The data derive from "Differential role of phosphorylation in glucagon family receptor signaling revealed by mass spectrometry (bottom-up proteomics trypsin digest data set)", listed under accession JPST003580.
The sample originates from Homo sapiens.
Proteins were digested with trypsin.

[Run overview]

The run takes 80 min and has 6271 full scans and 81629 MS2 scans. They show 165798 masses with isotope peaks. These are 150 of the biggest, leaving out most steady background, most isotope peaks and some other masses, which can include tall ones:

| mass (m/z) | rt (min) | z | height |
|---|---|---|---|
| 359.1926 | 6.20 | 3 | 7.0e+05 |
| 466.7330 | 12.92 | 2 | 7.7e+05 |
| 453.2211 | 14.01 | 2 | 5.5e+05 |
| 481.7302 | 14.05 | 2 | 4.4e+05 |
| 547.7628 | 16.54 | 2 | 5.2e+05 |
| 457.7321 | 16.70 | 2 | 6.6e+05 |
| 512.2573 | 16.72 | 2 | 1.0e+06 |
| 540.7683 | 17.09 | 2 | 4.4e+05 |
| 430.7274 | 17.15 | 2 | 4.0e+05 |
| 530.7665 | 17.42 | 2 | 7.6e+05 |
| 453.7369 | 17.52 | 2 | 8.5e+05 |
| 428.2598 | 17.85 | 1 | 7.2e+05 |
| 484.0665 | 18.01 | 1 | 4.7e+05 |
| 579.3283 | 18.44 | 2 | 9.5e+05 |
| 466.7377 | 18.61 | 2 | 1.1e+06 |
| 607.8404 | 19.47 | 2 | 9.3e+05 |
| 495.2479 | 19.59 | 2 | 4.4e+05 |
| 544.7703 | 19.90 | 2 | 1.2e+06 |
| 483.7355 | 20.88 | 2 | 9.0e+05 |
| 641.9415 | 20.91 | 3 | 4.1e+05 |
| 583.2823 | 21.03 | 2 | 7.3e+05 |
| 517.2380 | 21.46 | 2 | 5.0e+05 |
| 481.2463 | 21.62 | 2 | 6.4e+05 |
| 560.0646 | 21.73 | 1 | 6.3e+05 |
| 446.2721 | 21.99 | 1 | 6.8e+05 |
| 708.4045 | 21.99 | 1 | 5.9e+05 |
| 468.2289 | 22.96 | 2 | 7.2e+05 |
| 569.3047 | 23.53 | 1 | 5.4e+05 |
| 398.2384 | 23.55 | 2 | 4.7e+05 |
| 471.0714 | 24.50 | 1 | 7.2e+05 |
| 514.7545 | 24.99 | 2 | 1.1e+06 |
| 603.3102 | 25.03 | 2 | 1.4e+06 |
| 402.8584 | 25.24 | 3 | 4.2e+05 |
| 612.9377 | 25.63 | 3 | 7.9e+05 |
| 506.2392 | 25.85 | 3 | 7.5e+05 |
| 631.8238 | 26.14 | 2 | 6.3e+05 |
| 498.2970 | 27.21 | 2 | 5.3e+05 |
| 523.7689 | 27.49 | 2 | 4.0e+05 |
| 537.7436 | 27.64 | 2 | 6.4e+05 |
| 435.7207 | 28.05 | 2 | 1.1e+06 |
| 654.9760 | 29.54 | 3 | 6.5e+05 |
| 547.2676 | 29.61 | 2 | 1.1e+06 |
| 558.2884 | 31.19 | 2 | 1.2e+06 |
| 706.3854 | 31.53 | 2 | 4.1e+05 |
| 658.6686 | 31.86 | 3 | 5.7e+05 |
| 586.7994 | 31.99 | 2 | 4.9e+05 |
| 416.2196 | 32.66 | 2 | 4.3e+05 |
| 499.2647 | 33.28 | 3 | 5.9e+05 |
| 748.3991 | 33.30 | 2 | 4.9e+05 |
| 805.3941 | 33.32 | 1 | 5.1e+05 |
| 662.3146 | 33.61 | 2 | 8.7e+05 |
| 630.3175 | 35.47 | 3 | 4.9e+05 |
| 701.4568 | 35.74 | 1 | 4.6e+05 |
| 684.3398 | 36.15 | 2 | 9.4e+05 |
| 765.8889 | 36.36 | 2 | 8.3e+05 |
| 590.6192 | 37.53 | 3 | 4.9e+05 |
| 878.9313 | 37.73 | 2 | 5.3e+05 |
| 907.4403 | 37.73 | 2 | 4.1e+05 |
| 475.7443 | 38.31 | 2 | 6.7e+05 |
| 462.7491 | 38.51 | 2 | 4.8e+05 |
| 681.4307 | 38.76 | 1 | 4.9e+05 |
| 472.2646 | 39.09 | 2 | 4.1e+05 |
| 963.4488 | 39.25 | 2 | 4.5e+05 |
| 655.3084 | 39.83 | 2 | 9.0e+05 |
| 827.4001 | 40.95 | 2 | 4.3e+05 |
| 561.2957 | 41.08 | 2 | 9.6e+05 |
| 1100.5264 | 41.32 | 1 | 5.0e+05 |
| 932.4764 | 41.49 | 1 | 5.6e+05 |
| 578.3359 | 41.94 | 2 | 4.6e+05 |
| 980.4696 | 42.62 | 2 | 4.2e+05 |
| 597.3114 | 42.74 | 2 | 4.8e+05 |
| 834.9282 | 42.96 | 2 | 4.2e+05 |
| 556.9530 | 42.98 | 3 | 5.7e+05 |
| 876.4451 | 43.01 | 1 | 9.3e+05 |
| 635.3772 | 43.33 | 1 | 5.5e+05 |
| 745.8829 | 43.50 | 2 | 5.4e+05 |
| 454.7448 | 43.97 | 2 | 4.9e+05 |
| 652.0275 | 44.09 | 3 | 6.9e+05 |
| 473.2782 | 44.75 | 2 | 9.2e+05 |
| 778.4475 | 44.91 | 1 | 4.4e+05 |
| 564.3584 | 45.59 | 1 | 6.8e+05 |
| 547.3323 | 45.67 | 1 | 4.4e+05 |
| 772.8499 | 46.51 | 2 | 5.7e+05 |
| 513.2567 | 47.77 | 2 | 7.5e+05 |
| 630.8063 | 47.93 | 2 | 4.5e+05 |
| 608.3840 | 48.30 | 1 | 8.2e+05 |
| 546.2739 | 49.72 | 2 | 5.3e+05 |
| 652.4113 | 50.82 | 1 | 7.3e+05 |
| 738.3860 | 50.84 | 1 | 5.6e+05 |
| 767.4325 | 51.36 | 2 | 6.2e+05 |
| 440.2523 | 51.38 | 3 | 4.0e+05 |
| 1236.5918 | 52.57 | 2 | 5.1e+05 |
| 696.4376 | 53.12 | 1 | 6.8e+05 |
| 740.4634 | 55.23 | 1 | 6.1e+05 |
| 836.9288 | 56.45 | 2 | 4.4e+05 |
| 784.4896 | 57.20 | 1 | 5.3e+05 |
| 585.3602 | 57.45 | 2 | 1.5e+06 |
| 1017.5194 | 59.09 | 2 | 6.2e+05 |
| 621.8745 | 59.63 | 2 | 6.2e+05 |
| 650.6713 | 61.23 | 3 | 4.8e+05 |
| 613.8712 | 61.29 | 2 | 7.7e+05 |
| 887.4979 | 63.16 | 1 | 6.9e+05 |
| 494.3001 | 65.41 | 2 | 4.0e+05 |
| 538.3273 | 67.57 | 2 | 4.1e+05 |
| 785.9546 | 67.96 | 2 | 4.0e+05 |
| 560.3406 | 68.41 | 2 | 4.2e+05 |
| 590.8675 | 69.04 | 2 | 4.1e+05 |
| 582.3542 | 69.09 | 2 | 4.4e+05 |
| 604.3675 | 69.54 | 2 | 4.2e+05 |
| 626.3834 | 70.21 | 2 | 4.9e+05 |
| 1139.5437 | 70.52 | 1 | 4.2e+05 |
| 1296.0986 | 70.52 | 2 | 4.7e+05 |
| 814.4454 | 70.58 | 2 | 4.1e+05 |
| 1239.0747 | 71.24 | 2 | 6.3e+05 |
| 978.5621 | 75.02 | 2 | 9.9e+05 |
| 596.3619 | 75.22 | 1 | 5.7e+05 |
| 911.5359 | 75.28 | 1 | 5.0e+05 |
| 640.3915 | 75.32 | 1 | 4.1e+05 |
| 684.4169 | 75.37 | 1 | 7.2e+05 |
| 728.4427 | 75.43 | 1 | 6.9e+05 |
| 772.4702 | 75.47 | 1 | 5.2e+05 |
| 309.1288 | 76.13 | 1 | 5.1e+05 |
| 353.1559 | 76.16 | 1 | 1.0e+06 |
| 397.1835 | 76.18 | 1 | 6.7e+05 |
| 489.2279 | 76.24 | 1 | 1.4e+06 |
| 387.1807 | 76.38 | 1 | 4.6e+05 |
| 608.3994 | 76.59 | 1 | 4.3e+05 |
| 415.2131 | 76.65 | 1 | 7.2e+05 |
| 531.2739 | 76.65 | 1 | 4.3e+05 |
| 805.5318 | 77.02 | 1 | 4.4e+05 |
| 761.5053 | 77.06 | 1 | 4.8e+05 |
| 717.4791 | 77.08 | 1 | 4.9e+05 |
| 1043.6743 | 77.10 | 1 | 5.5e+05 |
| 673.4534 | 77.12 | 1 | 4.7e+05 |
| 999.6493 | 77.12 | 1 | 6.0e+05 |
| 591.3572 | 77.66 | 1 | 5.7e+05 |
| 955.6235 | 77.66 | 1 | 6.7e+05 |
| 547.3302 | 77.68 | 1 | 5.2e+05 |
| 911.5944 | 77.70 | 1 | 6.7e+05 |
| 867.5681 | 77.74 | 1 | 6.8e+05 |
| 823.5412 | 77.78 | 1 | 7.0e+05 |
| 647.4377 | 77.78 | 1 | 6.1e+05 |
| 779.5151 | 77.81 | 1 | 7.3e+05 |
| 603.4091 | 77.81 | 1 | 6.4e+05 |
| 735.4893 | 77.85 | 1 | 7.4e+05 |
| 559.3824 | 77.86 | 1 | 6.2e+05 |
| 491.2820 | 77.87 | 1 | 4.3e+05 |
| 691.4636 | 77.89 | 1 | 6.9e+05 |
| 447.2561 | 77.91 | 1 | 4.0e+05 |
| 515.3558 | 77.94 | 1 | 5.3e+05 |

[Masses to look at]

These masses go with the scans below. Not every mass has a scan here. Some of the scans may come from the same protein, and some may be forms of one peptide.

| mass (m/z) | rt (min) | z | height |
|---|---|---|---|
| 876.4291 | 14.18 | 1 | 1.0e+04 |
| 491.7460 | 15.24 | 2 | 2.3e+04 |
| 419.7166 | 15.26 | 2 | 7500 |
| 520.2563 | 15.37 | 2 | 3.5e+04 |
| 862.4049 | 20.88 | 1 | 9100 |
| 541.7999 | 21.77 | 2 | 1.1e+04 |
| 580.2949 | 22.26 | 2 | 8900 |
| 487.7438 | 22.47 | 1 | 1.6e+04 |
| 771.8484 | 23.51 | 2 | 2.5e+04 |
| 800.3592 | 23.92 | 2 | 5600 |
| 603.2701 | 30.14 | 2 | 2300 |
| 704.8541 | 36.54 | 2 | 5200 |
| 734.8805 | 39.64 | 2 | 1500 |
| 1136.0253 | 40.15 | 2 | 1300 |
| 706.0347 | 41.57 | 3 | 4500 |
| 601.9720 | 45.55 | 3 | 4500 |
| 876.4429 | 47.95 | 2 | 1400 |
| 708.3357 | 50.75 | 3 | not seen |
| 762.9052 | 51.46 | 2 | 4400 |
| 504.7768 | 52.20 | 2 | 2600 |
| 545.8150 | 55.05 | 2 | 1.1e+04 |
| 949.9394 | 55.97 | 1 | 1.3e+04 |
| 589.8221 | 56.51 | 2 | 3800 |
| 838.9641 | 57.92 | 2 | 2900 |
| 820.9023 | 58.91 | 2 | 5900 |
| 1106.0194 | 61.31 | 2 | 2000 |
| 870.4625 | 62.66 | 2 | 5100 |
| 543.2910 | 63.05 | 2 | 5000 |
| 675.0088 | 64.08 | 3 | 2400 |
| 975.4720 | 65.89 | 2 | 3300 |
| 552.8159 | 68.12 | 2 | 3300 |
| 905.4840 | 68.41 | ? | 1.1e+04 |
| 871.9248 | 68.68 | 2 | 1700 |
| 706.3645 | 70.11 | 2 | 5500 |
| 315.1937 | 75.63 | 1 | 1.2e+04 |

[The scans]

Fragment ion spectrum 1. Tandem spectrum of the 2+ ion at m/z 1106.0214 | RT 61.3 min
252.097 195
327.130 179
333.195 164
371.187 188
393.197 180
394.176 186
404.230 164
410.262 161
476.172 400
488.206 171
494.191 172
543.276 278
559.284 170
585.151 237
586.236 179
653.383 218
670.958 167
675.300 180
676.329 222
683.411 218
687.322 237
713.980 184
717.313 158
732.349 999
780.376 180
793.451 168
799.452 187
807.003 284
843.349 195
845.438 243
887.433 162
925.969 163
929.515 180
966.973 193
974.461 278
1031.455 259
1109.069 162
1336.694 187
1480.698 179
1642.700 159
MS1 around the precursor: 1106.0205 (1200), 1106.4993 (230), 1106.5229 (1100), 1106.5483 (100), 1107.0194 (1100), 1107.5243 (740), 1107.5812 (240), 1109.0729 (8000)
Fragment matches:
- 393.197: y4
- 732.349: y8
- 845.438: y9
- 974.461: y10
Likeliest peptide: ISENSYSLDDLEIGPGQLSSS
Estimated probability: 60%
Other candidates: nothing close

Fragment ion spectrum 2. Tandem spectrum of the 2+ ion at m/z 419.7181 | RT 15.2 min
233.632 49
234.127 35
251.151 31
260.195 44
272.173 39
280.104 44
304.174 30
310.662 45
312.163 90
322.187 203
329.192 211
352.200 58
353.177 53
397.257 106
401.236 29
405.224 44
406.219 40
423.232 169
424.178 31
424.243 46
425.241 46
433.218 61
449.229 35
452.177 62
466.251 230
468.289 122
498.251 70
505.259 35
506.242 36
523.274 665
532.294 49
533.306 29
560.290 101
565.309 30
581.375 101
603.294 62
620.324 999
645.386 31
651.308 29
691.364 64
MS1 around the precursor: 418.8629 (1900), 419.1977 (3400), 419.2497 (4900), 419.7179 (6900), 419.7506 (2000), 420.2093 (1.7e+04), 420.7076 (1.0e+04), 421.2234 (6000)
Fragment matches:
- 272.173: y2
- 329.192: y3
- 466.251: y4
- 233.632: y4^2+
- 523.274: y5
- 620.324: y6
- 310.662: y6^2+
- 691.364: y7
- 312.163: y3-NH3
- 449.229: y4-NH3
- 506.242: y5-NH3
- 603.294: y6-NH3
Likeliest peptide: FAPGHGPR
Estimated probability: 99%
Other candidates: nothing close

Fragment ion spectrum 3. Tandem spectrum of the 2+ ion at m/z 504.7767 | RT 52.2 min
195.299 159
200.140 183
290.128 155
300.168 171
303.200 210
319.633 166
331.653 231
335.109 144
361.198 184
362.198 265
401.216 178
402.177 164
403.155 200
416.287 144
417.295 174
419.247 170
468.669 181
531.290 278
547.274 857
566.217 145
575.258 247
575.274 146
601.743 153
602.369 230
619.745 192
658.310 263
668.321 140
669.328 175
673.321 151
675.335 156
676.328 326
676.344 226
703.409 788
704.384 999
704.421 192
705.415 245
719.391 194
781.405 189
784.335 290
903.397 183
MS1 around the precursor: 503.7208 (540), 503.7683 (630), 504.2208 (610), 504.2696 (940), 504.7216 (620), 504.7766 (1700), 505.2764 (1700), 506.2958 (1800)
Fragment matches:
- 303.200: y3
- 416.287: y4
- 602.369: y5
- 703.409: y6
- 575.258: b4-H2O
Likeliest peptide: (cam)-TFTWLVGK
Estimated probability: 70%
Other candidates: nothing close

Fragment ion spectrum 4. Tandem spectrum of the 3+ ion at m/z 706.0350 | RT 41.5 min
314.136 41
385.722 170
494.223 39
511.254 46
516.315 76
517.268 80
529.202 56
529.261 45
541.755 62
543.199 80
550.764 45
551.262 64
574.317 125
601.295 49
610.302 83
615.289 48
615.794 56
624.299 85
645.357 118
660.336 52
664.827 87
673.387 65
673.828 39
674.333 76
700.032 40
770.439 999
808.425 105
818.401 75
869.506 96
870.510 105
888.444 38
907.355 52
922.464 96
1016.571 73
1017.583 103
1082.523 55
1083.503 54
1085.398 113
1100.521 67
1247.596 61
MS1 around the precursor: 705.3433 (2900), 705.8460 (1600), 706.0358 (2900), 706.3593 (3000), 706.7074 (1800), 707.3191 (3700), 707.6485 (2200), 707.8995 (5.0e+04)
Fragment matches:
- 574.317: y5
- 673.387: y6
- 770.439: y7
- 385.722: y7^2+
- 869.506: y8
- 1016.571: y9
- 529.261: b5
- 1100.521: b11
- 550.764: b11^2+
- 1247.596: b12
- 624.299: b12^2+
- 673.828: b13^2+
- 511.254: b5-H2O
- 1083.503: b11-NH3
- 541.755: b11-H2O^2+
- 615.289: b12-H2O^2+
- 664.827: b13-H2O^2+
- 700.032: precursor-H2O^3+
- 314.136: internal PDT
- 615.794: b12-H2O^2+ M+1
- 870.510: y8 M+1
Likeliest peptide: SKPDTPQTSGTFVPVANELK
Estimated probability: 90%
Other candidates: nothing close

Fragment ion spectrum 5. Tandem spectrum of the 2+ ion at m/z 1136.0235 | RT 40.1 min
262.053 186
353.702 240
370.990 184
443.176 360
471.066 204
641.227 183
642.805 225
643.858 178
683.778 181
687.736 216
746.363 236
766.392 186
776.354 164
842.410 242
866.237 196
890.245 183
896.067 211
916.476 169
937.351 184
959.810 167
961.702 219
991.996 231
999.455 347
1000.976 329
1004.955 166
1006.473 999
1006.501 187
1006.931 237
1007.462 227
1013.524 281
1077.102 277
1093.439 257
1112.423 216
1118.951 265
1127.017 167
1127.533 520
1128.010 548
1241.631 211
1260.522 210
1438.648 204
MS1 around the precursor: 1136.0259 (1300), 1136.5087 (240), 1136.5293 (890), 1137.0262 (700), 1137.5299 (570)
Fragment matches:
- 916.476: y9
- 1013.524: y10
- 1241.631: y12
- 1006.473: y20^2+
- 1127.017: precursor-H2O^2+
- 1127.533: precursor-NH3^2+
- 443.176: internal PESE
Likeliest peptide: QMPESEGPSSLDPSQEGPTGLK
Estimated probability: 60%
Other candidates: nothing close

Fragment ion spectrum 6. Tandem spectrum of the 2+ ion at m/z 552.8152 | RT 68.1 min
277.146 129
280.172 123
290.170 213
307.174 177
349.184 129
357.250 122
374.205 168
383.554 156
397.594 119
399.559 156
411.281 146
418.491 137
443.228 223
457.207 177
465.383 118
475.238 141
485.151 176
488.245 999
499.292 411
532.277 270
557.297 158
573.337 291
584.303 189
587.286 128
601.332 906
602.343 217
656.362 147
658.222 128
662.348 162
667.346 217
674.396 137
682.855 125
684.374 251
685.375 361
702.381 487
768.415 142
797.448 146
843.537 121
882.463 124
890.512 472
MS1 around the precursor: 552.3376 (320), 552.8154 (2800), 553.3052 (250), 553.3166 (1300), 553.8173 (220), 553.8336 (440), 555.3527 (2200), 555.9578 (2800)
Fragment matches:
- 290.170: y3
- 890.512: y8
- 702.381: b6
- 499.292: y5-H2O
- 662.348: y6-H2O
- 684.374: b6-H2O
- 797.448: b7-H2O
- 374.205: internal PLY
- 601.332: internal PLYNL
Likeliest peptide: TIPLYNLTGL
Estimated probability: 50%
Other candidates: nothing close

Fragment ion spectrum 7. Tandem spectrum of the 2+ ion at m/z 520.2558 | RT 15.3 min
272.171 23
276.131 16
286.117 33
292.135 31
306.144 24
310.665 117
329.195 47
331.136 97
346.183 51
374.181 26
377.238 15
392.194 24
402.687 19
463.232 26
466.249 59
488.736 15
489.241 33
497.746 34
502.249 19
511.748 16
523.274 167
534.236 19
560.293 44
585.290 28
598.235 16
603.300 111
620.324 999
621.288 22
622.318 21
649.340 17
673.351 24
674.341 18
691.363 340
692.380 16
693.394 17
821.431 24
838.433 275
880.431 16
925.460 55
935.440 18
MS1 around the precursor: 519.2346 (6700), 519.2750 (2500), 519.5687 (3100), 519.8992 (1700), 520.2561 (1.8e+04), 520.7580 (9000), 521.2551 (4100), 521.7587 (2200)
Against scan 2, the neutral mass is about 201.08 Da heavier. Shared peaks include that scan's y2, y3, y4, y5, y6, y6^2+ and y7.
Fragment matches:
- 272.171: y2
- 329.195: y3
- 466.249: y4
- 523.274: y5
- 620.324: y6
- 310.665: y6^2+
- 691.363: y7
- 346.183: y7^2+
- 838.433: y8
- 925.460: y9
- 463.232: y9^2+
- 603.300: y6-NH3
- 674.341: y7-NH3
- 331.136: b3-H2O
- 511.748: precursor-NH3^2+
- 306.144: internal SFA
Likeliest peptide: (cam)-GSFAPGHGPR
Estimated probability: 85%
Other candidates: nothing close

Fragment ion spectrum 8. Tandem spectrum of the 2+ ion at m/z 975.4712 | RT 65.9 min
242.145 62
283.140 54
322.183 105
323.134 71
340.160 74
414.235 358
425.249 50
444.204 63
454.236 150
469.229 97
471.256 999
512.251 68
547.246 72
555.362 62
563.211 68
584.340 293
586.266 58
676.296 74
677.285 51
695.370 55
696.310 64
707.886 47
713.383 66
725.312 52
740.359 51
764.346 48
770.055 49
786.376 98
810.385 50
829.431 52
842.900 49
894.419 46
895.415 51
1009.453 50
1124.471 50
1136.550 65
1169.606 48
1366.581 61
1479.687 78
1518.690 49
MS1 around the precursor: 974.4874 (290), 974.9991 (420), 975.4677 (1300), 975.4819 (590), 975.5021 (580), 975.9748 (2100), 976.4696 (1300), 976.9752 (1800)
Fragment matches:
- 414.235: y4
- 471.256: y5
- 584.340: y6
- 713.383: y7
- 1169.606: y11
- 894.419: b8
- 1009.453: b9
- 1124.471: b10
- 1479.687: b13
- 695.370: y7-H2O
- 676.296: b6-H2O
- 1518.690: b14-H2O
- 283.140: internal PGQ
- 340.160: internal GPGQ
- 895.415: b8 M+1
Likeliest peptide: ISENSYSLDDLEIGPGQL
Estimated probability: 99%
Other candidates: nothing close

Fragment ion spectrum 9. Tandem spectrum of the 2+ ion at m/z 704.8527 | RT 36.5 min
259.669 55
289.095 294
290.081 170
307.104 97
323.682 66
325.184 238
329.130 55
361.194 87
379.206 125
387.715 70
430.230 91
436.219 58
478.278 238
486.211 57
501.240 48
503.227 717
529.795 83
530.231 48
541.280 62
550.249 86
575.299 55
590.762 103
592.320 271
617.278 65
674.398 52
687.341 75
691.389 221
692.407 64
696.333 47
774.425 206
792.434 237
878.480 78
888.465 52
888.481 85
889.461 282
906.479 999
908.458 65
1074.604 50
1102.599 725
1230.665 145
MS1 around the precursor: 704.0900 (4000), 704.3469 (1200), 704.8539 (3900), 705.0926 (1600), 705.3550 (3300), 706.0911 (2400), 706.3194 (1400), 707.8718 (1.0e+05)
Fragment matches:
- 307.104: y2
- 503.227: y4
- 617.278: y5
- 379.206: b3
- 478.278: b4
- 592.320: b5
- 691.389: b6
- 792.434: b7
- 906.479: b8
- 1102.599: b10
- 1230.665: b11
- 289.095: y2-H2O
- 290.081: y2-NH3
- 361.194: b3-H2O
- 575.299: b5-NH3
- 774.425: b7-H2O
- 387.715: b7-H2O^2+
- 888.465: b8-H2O
- 889.461: b8-NH3
- 878.480: a8
- 1074.604: a10
- 696.333: precursor-NH3^2+
Likeliest peptide: HLQVNVTNPVQC(cam)
Estimated probability: 99%
Other candidates: nothing close

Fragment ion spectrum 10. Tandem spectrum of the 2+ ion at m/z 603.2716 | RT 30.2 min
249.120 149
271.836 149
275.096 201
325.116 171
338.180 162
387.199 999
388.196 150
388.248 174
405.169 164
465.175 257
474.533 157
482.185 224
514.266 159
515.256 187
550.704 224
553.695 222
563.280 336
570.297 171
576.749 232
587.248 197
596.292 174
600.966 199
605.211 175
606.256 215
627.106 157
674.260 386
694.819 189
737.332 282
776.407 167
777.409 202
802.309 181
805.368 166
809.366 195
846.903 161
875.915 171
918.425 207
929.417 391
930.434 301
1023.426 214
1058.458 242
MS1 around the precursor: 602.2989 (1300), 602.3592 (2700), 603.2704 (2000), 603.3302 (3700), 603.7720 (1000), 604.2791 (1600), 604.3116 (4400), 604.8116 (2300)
Fragment matches:
- 387.199: y3
- 515.256: y4
- 929.417: y7
- 1058.458: y8
- 674.260: b5-NH3
- 802.309: b6-NH3
- 249.120: a2
Likeliest peptide: FENNWQPDR
Estimated probability: 98%
Other candidates: nothing close

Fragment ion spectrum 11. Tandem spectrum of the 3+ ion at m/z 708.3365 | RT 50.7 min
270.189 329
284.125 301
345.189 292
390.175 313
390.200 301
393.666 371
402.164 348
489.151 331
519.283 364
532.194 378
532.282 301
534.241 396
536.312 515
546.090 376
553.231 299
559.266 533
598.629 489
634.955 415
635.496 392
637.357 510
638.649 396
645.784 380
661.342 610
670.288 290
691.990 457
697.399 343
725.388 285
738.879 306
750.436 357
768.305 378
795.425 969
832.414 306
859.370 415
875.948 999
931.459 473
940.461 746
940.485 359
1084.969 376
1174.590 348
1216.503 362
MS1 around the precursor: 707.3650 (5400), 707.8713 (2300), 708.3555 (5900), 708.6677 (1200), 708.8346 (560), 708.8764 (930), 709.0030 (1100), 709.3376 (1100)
Fragment matches:
- 536.312: y4
- 637.357: y5
- 750.436: y6
- 519.283: y9^2+
- 738.879: y13^2+
- 795.425: y14^2+
- 402.164: b6^2+
- 931.459: y16-NH3^2+
- 393.666: b6-NH3^2+
- 859.370: b15-NH3^2+
- 284.125: internal PGE
- 390.200: internal FLE
- 559.266: internal EC(cam)LR
Likeliest peptide: DEEC(cam)LRPGEATDLTFLEK
Estimated probability: 90%
Other candidates: nothing close

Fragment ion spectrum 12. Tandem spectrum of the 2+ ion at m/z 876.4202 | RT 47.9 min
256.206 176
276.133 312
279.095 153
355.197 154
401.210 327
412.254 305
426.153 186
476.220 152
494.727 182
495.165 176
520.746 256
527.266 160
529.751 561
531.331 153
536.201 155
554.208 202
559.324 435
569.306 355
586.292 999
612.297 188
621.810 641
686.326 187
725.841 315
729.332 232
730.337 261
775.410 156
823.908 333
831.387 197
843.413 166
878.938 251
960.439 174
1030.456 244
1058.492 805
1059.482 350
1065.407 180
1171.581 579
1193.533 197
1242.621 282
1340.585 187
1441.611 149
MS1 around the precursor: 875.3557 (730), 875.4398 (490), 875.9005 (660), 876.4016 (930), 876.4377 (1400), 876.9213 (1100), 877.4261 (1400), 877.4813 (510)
Fragment matches:
- 401.210: y3
- 569.306: y5
- 729.332: y6
- 1030.456: y9
- 1193.533: y10
- 1340.585: y11
- 412.254: b3
- 559.324: b4
- 775.410: b6-H2O
- 256.206: a2
Likeliest peptide: (cam)-LLQFYAETC(cam)PAPER
Estimated probability: 35%
Other candidates: nothing close

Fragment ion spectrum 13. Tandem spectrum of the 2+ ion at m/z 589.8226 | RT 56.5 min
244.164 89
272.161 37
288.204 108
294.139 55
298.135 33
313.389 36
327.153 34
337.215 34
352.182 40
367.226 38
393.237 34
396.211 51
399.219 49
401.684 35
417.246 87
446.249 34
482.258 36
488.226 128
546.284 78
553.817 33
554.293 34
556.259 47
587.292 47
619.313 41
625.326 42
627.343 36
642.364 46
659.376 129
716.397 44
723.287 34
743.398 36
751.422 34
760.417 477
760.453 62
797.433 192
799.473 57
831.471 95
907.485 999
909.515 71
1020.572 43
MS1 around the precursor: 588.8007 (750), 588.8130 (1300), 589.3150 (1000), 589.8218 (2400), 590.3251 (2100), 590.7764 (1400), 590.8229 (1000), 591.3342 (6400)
Fragment matches:
- 288.204: y2
- 417.246: y3
- 546.284: y4
- 659.376: y5
- 760.417: y6
- 907.485: y7
- 1020.572: y8
- 272.161: b2
- 743.398: y6-NH3
- 244.164: a2
Likeliest peptide: (cam)-TLFTLEELR
Estimated probability: 85%
Other candidates: nothing close

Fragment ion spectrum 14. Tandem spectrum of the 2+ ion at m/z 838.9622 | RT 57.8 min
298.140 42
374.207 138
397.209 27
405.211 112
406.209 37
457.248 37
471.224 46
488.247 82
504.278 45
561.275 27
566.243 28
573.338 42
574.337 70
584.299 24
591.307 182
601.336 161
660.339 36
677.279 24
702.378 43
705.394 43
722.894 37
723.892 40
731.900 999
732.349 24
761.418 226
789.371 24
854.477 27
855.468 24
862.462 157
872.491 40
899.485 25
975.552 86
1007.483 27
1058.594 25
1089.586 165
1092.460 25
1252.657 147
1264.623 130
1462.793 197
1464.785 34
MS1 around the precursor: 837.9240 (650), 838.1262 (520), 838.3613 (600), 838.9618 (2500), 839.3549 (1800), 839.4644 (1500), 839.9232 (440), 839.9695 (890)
Fragment matches:
- 405.211: y4
- 504.278: y5
- 591.307: y6
- 761.418: y8
- 862.462: y9
- 975.552: y10
- 1089.586: y11
- 1252.657: y12
- 1462.793: y14
- 731.900: y14^2+
- 702.378: b6
- 722.894: y14-H2O^2+
- 899.485: b8-NH3
- 374.207: internal PLY
- 488.247: internal PLYN
- 601.336: internal PLYNL
Likeliest peptide: TIPLYNLTGLSVSNGK
Estimated probability: 99%
Other candidates: nothing close

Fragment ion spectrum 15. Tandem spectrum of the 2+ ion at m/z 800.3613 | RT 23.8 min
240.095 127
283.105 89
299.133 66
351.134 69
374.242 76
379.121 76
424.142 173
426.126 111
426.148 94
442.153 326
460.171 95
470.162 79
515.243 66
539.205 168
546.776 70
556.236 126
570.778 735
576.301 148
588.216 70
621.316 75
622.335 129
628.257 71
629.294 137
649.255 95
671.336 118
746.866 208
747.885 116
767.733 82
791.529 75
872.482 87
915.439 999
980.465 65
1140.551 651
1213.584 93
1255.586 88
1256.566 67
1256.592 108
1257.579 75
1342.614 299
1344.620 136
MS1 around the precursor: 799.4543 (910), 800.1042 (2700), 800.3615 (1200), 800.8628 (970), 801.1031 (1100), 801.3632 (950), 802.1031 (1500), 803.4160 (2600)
Fragment matches:
- 374.242: y4
- 915.439: y9
- 1140.551: y11
- 570.778: y11^2+
- 1255.586: y12
- 1342.614: y13
- 460.171: b4
- 671.336: y7-H2O
- 240.095: b2-H2O
- 442.153: b4-H2O
- 539.205: b5-H2O
- 1256.592: y12 M+1
Likeliest peptide: (cam)-EASDPQPEEADGGLK
Estimated probability: 35%
Other candidates: E(cam)ASDPQPEEADGGLK (5%)

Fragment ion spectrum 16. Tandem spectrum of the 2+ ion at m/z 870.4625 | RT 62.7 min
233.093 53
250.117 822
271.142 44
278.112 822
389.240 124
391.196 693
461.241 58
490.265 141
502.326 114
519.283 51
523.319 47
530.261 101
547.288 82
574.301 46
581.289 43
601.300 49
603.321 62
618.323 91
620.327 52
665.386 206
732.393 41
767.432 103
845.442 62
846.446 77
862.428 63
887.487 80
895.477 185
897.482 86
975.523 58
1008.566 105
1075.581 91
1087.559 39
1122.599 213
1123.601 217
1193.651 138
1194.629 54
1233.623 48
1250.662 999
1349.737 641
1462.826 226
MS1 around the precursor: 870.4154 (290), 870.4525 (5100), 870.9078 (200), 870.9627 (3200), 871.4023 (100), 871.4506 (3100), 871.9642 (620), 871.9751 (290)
Fragment matches: none made
Likeliest peptide: no peptide assigned

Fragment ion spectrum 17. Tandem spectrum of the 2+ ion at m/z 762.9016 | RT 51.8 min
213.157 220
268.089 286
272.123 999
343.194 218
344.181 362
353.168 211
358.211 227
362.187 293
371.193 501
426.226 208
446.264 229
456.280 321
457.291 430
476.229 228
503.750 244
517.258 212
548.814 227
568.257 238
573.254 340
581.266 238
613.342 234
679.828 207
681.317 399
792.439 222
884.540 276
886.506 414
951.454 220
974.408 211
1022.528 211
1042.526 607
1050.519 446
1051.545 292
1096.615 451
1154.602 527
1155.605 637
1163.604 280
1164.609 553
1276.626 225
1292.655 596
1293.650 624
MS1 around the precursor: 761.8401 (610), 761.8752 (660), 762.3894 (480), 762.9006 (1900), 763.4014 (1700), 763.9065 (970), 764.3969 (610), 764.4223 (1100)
Fragment matches:
- 362.187: y3
- 1154.602: y10
- 272.123: b3
- 371.193: b4
- 951.454: b9
- 476.229: b9^2+
- 1050.519: b10
- 1163.604: b11
- 1292.655: b12
- 344.181: y3-H2O
- 1022.528: a10
- 1155.605: y10 M+1
- 1293.650: b12 M+1
Likeliest peptide: GDVVLQSDHVIETL
Estimated probability: 80%
Other candidates: nothing close

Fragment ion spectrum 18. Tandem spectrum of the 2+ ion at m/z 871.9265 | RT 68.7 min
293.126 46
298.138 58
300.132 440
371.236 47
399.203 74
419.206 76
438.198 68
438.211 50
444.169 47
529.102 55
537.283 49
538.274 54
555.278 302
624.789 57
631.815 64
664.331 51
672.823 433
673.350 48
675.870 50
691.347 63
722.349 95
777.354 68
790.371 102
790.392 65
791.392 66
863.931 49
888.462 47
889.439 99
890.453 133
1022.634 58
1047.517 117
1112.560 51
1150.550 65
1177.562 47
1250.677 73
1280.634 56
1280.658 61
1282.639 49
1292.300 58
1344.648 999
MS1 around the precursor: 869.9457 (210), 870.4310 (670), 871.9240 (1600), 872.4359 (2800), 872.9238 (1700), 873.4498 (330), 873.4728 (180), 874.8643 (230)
Fragment matches:
- 419.206: y3
- 790.371: y6
- 889.439: y7
- 1047.517: y9
- 1344.648: y12
- 672.823: y12^2+
- 722.349: y13^2+
- 300.132: b2
- 399.203: b3
- 1280.634: y12-CH4SO
- 298.138: internal PAE
- 555.278: internal PAESAV
Likeliest peptide: (ac)-AWVPAESAVEELM(ox)PR
Estimated probability: 90%
Other candidates: nothing close

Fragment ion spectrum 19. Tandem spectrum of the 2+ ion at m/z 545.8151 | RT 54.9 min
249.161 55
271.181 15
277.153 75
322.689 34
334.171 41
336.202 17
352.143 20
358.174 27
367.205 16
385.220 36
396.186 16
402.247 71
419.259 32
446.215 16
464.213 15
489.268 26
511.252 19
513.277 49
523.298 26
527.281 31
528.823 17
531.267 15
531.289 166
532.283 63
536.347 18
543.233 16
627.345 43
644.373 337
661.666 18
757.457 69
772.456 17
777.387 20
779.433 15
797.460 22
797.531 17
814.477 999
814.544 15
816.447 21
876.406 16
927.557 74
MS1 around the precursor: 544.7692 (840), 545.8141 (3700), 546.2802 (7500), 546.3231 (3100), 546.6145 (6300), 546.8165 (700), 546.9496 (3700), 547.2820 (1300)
Fragment matches:
- 402.247: y3
- 531.289: y4
- 644.373: y5
- 322.689: y5^2+
- 757.457: y6
- 814.477: y7
- 927.557: y8
- 277.153: b2
- 334.171: b3
- 271.181: y2-NH3
- 385.220: y3-NH3
- 513.277: y4-H2O
- 627.345: y5-NH3
- 797.460: y7-NH3
- 249.161: a2
Likeliest peptide: YLGLLENLR
Estimated probability: 99%
Other candidates: nothing close

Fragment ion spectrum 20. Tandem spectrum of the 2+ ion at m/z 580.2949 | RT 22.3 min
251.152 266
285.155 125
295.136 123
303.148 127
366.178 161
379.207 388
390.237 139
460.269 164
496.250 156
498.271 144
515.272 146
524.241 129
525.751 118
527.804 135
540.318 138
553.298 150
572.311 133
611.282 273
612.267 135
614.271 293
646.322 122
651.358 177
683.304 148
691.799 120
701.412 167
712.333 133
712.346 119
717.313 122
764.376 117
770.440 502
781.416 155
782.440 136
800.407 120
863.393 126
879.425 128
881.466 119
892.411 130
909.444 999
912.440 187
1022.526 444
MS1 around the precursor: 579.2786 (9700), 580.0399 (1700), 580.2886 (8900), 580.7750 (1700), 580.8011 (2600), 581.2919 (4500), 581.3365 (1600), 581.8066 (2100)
Fragment matches:
- 496.250: y4
- 611.282: y5
- 909.444: y8
- 1022.526: y9
- 251.152: b2
- 379.207: b3
- 892.411: y8-NH3
- 646.322: b6-H2O
Likeliest peptide: HLQAVDYASR
Estimated probability: 99%
Other candidates: nothing close

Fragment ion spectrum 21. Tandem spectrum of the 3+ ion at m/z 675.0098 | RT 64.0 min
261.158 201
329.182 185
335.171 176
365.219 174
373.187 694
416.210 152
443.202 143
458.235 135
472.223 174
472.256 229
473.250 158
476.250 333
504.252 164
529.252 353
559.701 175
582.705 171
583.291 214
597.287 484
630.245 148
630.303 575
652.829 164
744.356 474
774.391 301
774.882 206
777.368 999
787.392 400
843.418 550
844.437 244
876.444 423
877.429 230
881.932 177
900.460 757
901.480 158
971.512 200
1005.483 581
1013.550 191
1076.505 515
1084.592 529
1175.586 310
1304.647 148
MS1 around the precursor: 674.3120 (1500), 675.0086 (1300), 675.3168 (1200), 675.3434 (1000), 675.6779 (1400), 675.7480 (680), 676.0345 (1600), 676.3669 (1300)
Fragment matches:
- 335.171: y3
- 529.252: y5
- 630.303: y6
- 777.368: y7
- 876.444: y8
- 1005.483: y9
- 1076.505: y10
- 1175.586: y11
- 774.391: y14^2+
- 881.932: y16^2+
- 261.158: b2
- 476.250: b4
- 458.235: b4-H2O
- 329.182: internal LSQ
- 373.187: internal QPF
- 443.202: internal FTGH
- 472.256: internal PFQV
Likeliest peptide: FLSQPFQVAEVFTGHMGK
Estimated probability: 99%
Other candidates: nothing close

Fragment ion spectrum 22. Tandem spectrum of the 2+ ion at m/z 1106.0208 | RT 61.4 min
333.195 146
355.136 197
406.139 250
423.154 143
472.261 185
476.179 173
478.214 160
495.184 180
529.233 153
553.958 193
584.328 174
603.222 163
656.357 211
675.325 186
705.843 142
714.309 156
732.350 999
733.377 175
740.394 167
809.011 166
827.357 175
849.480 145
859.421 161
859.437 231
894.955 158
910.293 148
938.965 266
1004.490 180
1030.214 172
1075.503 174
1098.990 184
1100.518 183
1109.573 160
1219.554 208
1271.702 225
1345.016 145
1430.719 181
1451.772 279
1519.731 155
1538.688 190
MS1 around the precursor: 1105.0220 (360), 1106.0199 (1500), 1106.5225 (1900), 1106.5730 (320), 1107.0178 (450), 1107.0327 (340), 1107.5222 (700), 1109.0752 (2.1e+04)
Relative to scan 8, this peptide measures about 261.10 Da heavier. Moved by the same mass: scan 8's y4 to 675.325 (y7 here), y5 to 732.350 (y8 here), y11 to 1430.719 (y14 here).
Fragment matches:
- 675.325: y7
- 732.350: y8
- 1430.719: y14
- 1219.554: b11-H2O
Likeliest peptide: ISENSYSLDDLEIGPGQLSSS
Estimated probability: 60%
Other candidates: nothing close

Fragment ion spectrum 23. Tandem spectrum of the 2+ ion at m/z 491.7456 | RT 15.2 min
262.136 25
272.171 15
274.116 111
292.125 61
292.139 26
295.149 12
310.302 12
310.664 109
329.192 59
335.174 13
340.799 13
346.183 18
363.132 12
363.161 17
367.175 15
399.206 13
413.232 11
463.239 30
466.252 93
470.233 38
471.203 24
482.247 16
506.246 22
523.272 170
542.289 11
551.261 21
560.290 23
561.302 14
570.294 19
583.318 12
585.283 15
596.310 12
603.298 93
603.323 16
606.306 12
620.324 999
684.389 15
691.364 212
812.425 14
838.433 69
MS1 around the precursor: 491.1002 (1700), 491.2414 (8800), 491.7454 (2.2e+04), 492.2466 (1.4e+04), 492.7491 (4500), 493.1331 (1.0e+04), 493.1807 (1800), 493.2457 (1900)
Against scan 7, the neutral mass is about 57.02 Da lighter. Shared peaks include scan 7's y4, y5, y6, y6^2+, y7, y7^2+, y8 and y9^2+.
Fragment matches:
- 272.171: y2
- 329.192: y3
- 466.252: y4
- 523.272: y5
- 262.136: y5^2+
- 620.324: y6
- 310.664: y6^2+
- 691.364: y7
- 346.183: y7^2+
- 838.433: y8
- 463.239: y9^2+
- 292.125: b3
- 363.161: b4
- 506.246: y5-NH3
- 603.298: y6-NH3
- 274.116: b3-H2O
- 292.139: internal PGH
Likeliest peptide: GSFAPGHGPR
Estimated probability: 99%
Other candidates: nothing close

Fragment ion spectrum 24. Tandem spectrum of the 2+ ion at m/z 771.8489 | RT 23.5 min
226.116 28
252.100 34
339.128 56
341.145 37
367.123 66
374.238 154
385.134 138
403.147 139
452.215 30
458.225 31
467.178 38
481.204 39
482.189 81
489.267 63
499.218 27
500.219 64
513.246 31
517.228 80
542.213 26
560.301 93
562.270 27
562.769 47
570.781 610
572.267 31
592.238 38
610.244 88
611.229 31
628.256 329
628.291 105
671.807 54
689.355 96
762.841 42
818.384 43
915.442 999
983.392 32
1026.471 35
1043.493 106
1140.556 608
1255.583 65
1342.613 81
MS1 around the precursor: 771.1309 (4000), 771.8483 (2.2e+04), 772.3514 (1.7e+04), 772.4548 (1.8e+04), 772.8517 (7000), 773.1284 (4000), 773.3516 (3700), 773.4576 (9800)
Fragment matches:
- 374.238: y4
- 489.267: y5
- 560.301: y6
- 689.355: y7
- 818.384: y8
- 915.442: y9
- 458.225: y9^2+
- 1043.493: y10
- 1140.556: y11
- 570.781: y11^2+
- 1255.583: y12
- 628.291: y12^2+
- 1342.613: y13
- 671.807: y13^2+
- 403.147: b4
- 628.256: b6
- 983.392: b9
- 1026.471: y10-NH3
- 513.246: y10-H2O^2+
- 562.270: y11-NH3^2+
- 385.134: b4-H2O
- 482.189: b5-H2O
- 610.244: b6-H2O
- 611.229: b6-NH3
- 762.841: precursor-H2O^2+
- 341.145: internal DPQ
- 452.215: internal PQPE
- 542.213: internal PEEAD
Likeliest peptide: EASDPQPEEADGGLK
Estimated probability: 99%
Other candidates: nothing close

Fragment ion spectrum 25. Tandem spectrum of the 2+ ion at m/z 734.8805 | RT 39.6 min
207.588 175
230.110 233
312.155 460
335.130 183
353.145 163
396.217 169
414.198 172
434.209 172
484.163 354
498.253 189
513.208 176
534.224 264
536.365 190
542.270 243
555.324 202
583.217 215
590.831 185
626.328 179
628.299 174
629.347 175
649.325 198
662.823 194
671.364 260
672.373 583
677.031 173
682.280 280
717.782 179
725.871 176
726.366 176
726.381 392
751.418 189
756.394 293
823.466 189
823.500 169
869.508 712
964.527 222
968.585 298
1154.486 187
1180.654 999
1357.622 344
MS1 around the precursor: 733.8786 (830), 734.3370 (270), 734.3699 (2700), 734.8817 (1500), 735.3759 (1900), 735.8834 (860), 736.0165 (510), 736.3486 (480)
Fragment matches:
- 671.364: y6
- 869.508: y8
- 968.585: y9
- 1180.654: y11
- 590.831: y11^2+
- 583.217: b5-NH3
- 682.280: b6-NH3
- 725.871: precursor-H2O^2+
- 726.366: precursor-NH3^2+
- 312.155: internal PDV
Likeliest peptide: QC(cam)PDVVVAQIDPK
Estimated probability: 60%
Other candidates: nothing close

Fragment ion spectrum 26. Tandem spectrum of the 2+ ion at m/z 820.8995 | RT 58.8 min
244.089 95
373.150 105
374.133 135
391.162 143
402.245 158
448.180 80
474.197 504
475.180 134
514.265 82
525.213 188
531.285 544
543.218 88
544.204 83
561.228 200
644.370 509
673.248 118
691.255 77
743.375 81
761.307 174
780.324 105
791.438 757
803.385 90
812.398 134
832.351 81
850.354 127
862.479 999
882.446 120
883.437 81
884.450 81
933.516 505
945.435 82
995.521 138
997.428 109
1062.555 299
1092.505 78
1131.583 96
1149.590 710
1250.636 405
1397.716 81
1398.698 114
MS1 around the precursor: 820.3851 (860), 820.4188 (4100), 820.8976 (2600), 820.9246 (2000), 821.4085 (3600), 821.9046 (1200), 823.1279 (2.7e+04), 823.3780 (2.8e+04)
Fragment matches:
- 402.245: y3
- 531.285: y4
- 644.370: y5
- 791.438: y6
- 862.479: y7
- 933.516: y8
- 1062.555: y9
- 1149.590: y10
- 1250.636: y11
- 1397.716: y12
- 244.089: b2
- 391.162: b3
- 850.354: b8
- 997.428: b9
- 514.265: y4-NH3
- 1131.583: y10-H2O
- 373.150: b3-H2O
- 374.133: b3-NH3
- 474.197: b4-H2O
- 475.180: b4-NH3
- 561.228: b5-H2O
- 691.255: b6-NH3
- 761.307: b7-H2O
- 832.351: b8-H2O
- 1092.505: b10-H2O
- 812.398: precursor-NH3^2+
Likeliest peptide: ENFTSEAAFIENLR
Estimated probability: 99%
Other candidates: nothing close

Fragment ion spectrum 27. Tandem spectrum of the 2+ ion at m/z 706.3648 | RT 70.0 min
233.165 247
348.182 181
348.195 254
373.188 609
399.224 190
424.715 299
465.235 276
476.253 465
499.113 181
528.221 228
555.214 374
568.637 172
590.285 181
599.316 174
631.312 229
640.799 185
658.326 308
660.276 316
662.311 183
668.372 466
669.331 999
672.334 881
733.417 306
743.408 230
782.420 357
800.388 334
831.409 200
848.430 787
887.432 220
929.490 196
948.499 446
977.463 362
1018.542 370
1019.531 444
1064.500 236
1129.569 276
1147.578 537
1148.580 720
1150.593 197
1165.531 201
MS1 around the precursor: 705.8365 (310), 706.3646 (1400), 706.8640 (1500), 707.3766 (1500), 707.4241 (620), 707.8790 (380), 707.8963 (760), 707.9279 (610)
Fragment matches:
- 465.235: y4
- 348.195: b3
- 476.253: b4
- 848.430: b7
- 1018.542: b9
- 1147.578: b10
- 831.409: b7-NH3
- 929.490: b8-H2O
- 1129.569: b10-H2O
- 233.165: a2
- 373.188: internal QPF
- 399.224: internal VAEV
- 672.334: internal PFQVAE
- 1148.580: b10 M+1
Likeliest peptide: FLSQPFQVAEVF
Estimated probability: 99%
Other candidates: nothing close

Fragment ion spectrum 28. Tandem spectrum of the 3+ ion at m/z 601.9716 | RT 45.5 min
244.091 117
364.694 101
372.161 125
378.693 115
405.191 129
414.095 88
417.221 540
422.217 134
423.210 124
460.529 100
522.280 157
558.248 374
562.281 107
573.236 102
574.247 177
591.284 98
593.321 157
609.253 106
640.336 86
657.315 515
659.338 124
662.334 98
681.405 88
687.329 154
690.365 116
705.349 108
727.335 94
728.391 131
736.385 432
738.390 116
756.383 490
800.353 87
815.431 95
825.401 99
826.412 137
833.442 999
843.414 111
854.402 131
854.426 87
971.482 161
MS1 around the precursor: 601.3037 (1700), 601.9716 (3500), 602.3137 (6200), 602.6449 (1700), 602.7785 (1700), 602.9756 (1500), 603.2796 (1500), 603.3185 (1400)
Fragment matches:
- 736.385: y6
- 833.442: y7
- 417.221: y7^2+
- 372.161: b3
- 558.248: b4
- 657.315: b5
- 756.383: b6
- 378.693: b6^2+
- 843.414: b7
- 422.217: b7^2+
- 971.482: b8
- 815.431: y7-H2O
- 825.401: b7-H2O
- 728.391: a6
- 522.280: internal HWVV
- 574.247: internal PPDTY
Likeliest peptide: YAHWVVSQPPDTYLK
Estimated probability: 99%
Other candidates: nothing close

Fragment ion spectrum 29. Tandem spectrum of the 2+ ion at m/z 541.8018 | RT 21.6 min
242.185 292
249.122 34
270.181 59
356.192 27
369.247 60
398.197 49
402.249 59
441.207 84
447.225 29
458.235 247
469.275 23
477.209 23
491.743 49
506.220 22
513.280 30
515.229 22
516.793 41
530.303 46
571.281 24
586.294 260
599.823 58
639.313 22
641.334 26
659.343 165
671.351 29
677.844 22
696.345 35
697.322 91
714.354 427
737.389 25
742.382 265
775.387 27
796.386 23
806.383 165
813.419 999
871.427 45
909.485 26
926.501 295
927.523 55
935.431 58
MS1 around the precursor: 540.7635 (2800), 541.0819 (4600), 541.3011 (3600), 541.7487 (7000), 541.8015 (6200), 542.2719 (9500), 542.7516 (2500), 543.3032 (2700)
Fragment matches:
- 458.235: y4
- 586.294: y5
- 714.354: y6
- 813.419: y7
- 926.501: y8
- 270.181: b2
- 369.247: b3
- 441.207: y4-NH3
- 696.345: y6-H2O
- 697.322: y6-NH3
- 796.386: y7-NH3
- 909.485: y8-NH3
- 242.185: a2
- 356.192: internal VQQ
- 469.275: internal IVQQ
Likeliest peptide: (cam)-VIVQQPGER
Estimated probability: 85%
Other candidates: nothing close

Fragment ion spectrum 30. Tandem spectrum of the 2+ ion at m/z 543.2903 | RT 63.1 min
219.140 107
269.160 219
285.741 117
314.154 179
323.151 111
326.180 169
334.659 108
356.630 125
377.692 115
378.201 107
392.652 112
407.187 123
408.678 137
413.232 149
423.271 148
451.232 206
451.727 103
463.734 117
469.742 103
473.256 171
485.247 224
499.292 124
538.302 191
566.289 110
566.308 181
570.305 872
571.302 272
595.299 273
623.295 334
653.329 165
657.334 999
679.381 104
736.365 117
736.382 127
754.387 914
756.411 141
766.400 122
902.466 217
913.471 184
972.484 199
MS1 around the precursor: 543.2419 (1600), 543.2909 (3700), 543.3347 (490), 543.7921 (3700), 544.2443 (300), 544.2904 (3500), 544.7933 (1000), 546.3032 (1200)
Fragment matches:
- 269.160: y2
- 326.180: y3
- 473.256: y4
- 570.305: y5
- 657.334: y6
- 754.387: y7
- 377.692: y7^2+
- 451.232: y8^2+
- 972.484: y9
- 736.382: y7-H2O
- 623.295: internal PSPFGH
Likeliest peptide: LAFPSPFGHL
Estimated probability: 99%
Other candidates: nothing close

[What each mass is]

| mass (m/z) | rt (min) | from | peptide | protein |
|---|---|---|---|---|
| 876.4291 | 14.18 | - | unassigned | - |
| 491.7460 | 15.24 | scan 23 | GSFAPGHGPR | TMEM160 |
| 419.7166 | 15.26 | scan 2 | FAPGHGPR | TMEM160 |
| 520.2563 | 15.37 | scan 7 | (cam)-GSFAPGHGPR | TMEM160 |
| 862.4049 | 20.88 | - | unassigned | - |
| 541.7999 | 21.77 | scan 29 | (cam)-VIVQQPGER | MYO1D |
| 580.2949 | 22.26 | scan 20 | HLQAVDYASR | SV2A |
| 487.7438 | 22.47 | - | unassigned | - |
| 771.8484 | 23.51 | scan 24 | EASDPQPEEADGGLK | CAPZA1 |
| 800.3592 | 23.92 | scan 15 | (cam)-EASDPQPEEADGGLK (only a guess) | CAPZA1, if the peptide is right |
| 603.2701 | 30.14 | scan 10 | FENNWQPDR | FMR1 |
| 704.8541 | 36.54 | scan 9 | HLQVNVTNPVQC(cam) | MYO1D |
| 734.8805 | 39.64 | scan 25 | QC(cam)PDVVVAQIDPK (uncertain) | GEMIN2, if the peptide is right |
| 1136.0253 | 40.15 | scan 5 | QMPESEGPSSLDPSQEGPTGLK (uncertain) | SQSTM1, if the peptide is right |
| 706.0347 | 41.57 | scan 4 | SKPDTPQTSGTFVPVANELK | MYO1D |
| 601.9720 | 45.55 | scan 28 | YAHWVVSQPPDTYLK | TNPO1 |
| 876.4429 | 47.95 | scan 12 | (cam)-LLQFYAETC(cam)PAPER (only a guess) | MYO1C, if the peptide is right |
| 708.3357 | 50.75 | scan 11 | DEEC(cam)LRPGEATDLTFLEK | MYO1C |
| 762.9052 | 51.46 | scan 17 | GDVVLQSDHVIETL (uncertain) | MYO1C, if the peptide is right |
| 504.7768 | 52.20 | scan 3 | (cam)-TFTWLVGK (uncertain) | MYO1C, if the peptide is right |
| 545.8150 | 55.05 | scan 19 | YLGLLENLR | MYO1C |
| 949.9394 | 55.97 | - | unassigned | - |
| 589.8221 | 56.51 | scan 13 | (cam)-TLFTLEELR | MYO1D |
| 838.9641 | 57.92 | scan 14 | TIPLYNLTGLSVSNGK | MYO1D |
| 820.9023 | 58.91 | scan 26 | ENFTSEAAFIENLR | MYO1C |
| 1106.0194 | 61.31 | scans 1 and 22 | ISENSYSLDDLEIGPGQLSSS (uncertain) | LIMA1, if the peptide is right |
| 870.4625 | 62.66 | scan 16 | unassigned | - |
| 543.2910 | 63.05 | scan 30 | LAFPSPFGHL | SQSTM1 |
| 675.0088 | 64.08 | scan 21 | FLSQPFQVAEVFTGHMGK | ATP5F1B |
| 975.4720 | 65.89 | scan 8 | ISENSYSLDDLEIGPGQL | LIMA1 |
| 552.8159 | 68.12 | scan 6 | TIPLYNLTGL (uncertain) | MYO1D, if the peptide is right |
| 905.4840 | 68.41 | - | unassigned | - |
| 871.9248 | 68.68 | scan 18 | (ac)-AWVPAESAVEELM(ox)PR | GEMIN2 |
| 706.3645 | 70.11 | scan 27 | FLSQPFQVAEVF | ATP5F1B |
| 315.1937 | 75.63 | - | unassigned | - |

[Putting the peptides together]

- Scans 2, 7 and 23: 2 peptides of Transmembrane protein 160 (TMEM160, Q9NX00). These scans cover residues 35-44 of its 188 residues.
- Scans 4, 9, 13, 14 and 29: 5 peptides of Unconventional myosin-Id (MYO1D, O94832). These scans cover residues 191-199, 686-694, 830-849, 898-913 and 959-970 of its 1006 residues. Scan 6 may belong here too.
- Scans 11, 19 and 26: 3 peptides of Unconventional myosin-Ic (MYO1C, O00159). These scans cover residues 55-68, 495-512 and 648-656 of its 1063 residues. Scans 3, 12 and 17 may belong here too.
- Scans 21 and 27: 2 peptides of ATP synthase F(1) complex subunit beta, mitochondrial (ATP5F1B, P06576). These scans cover residues 463-480 of its 529 residues.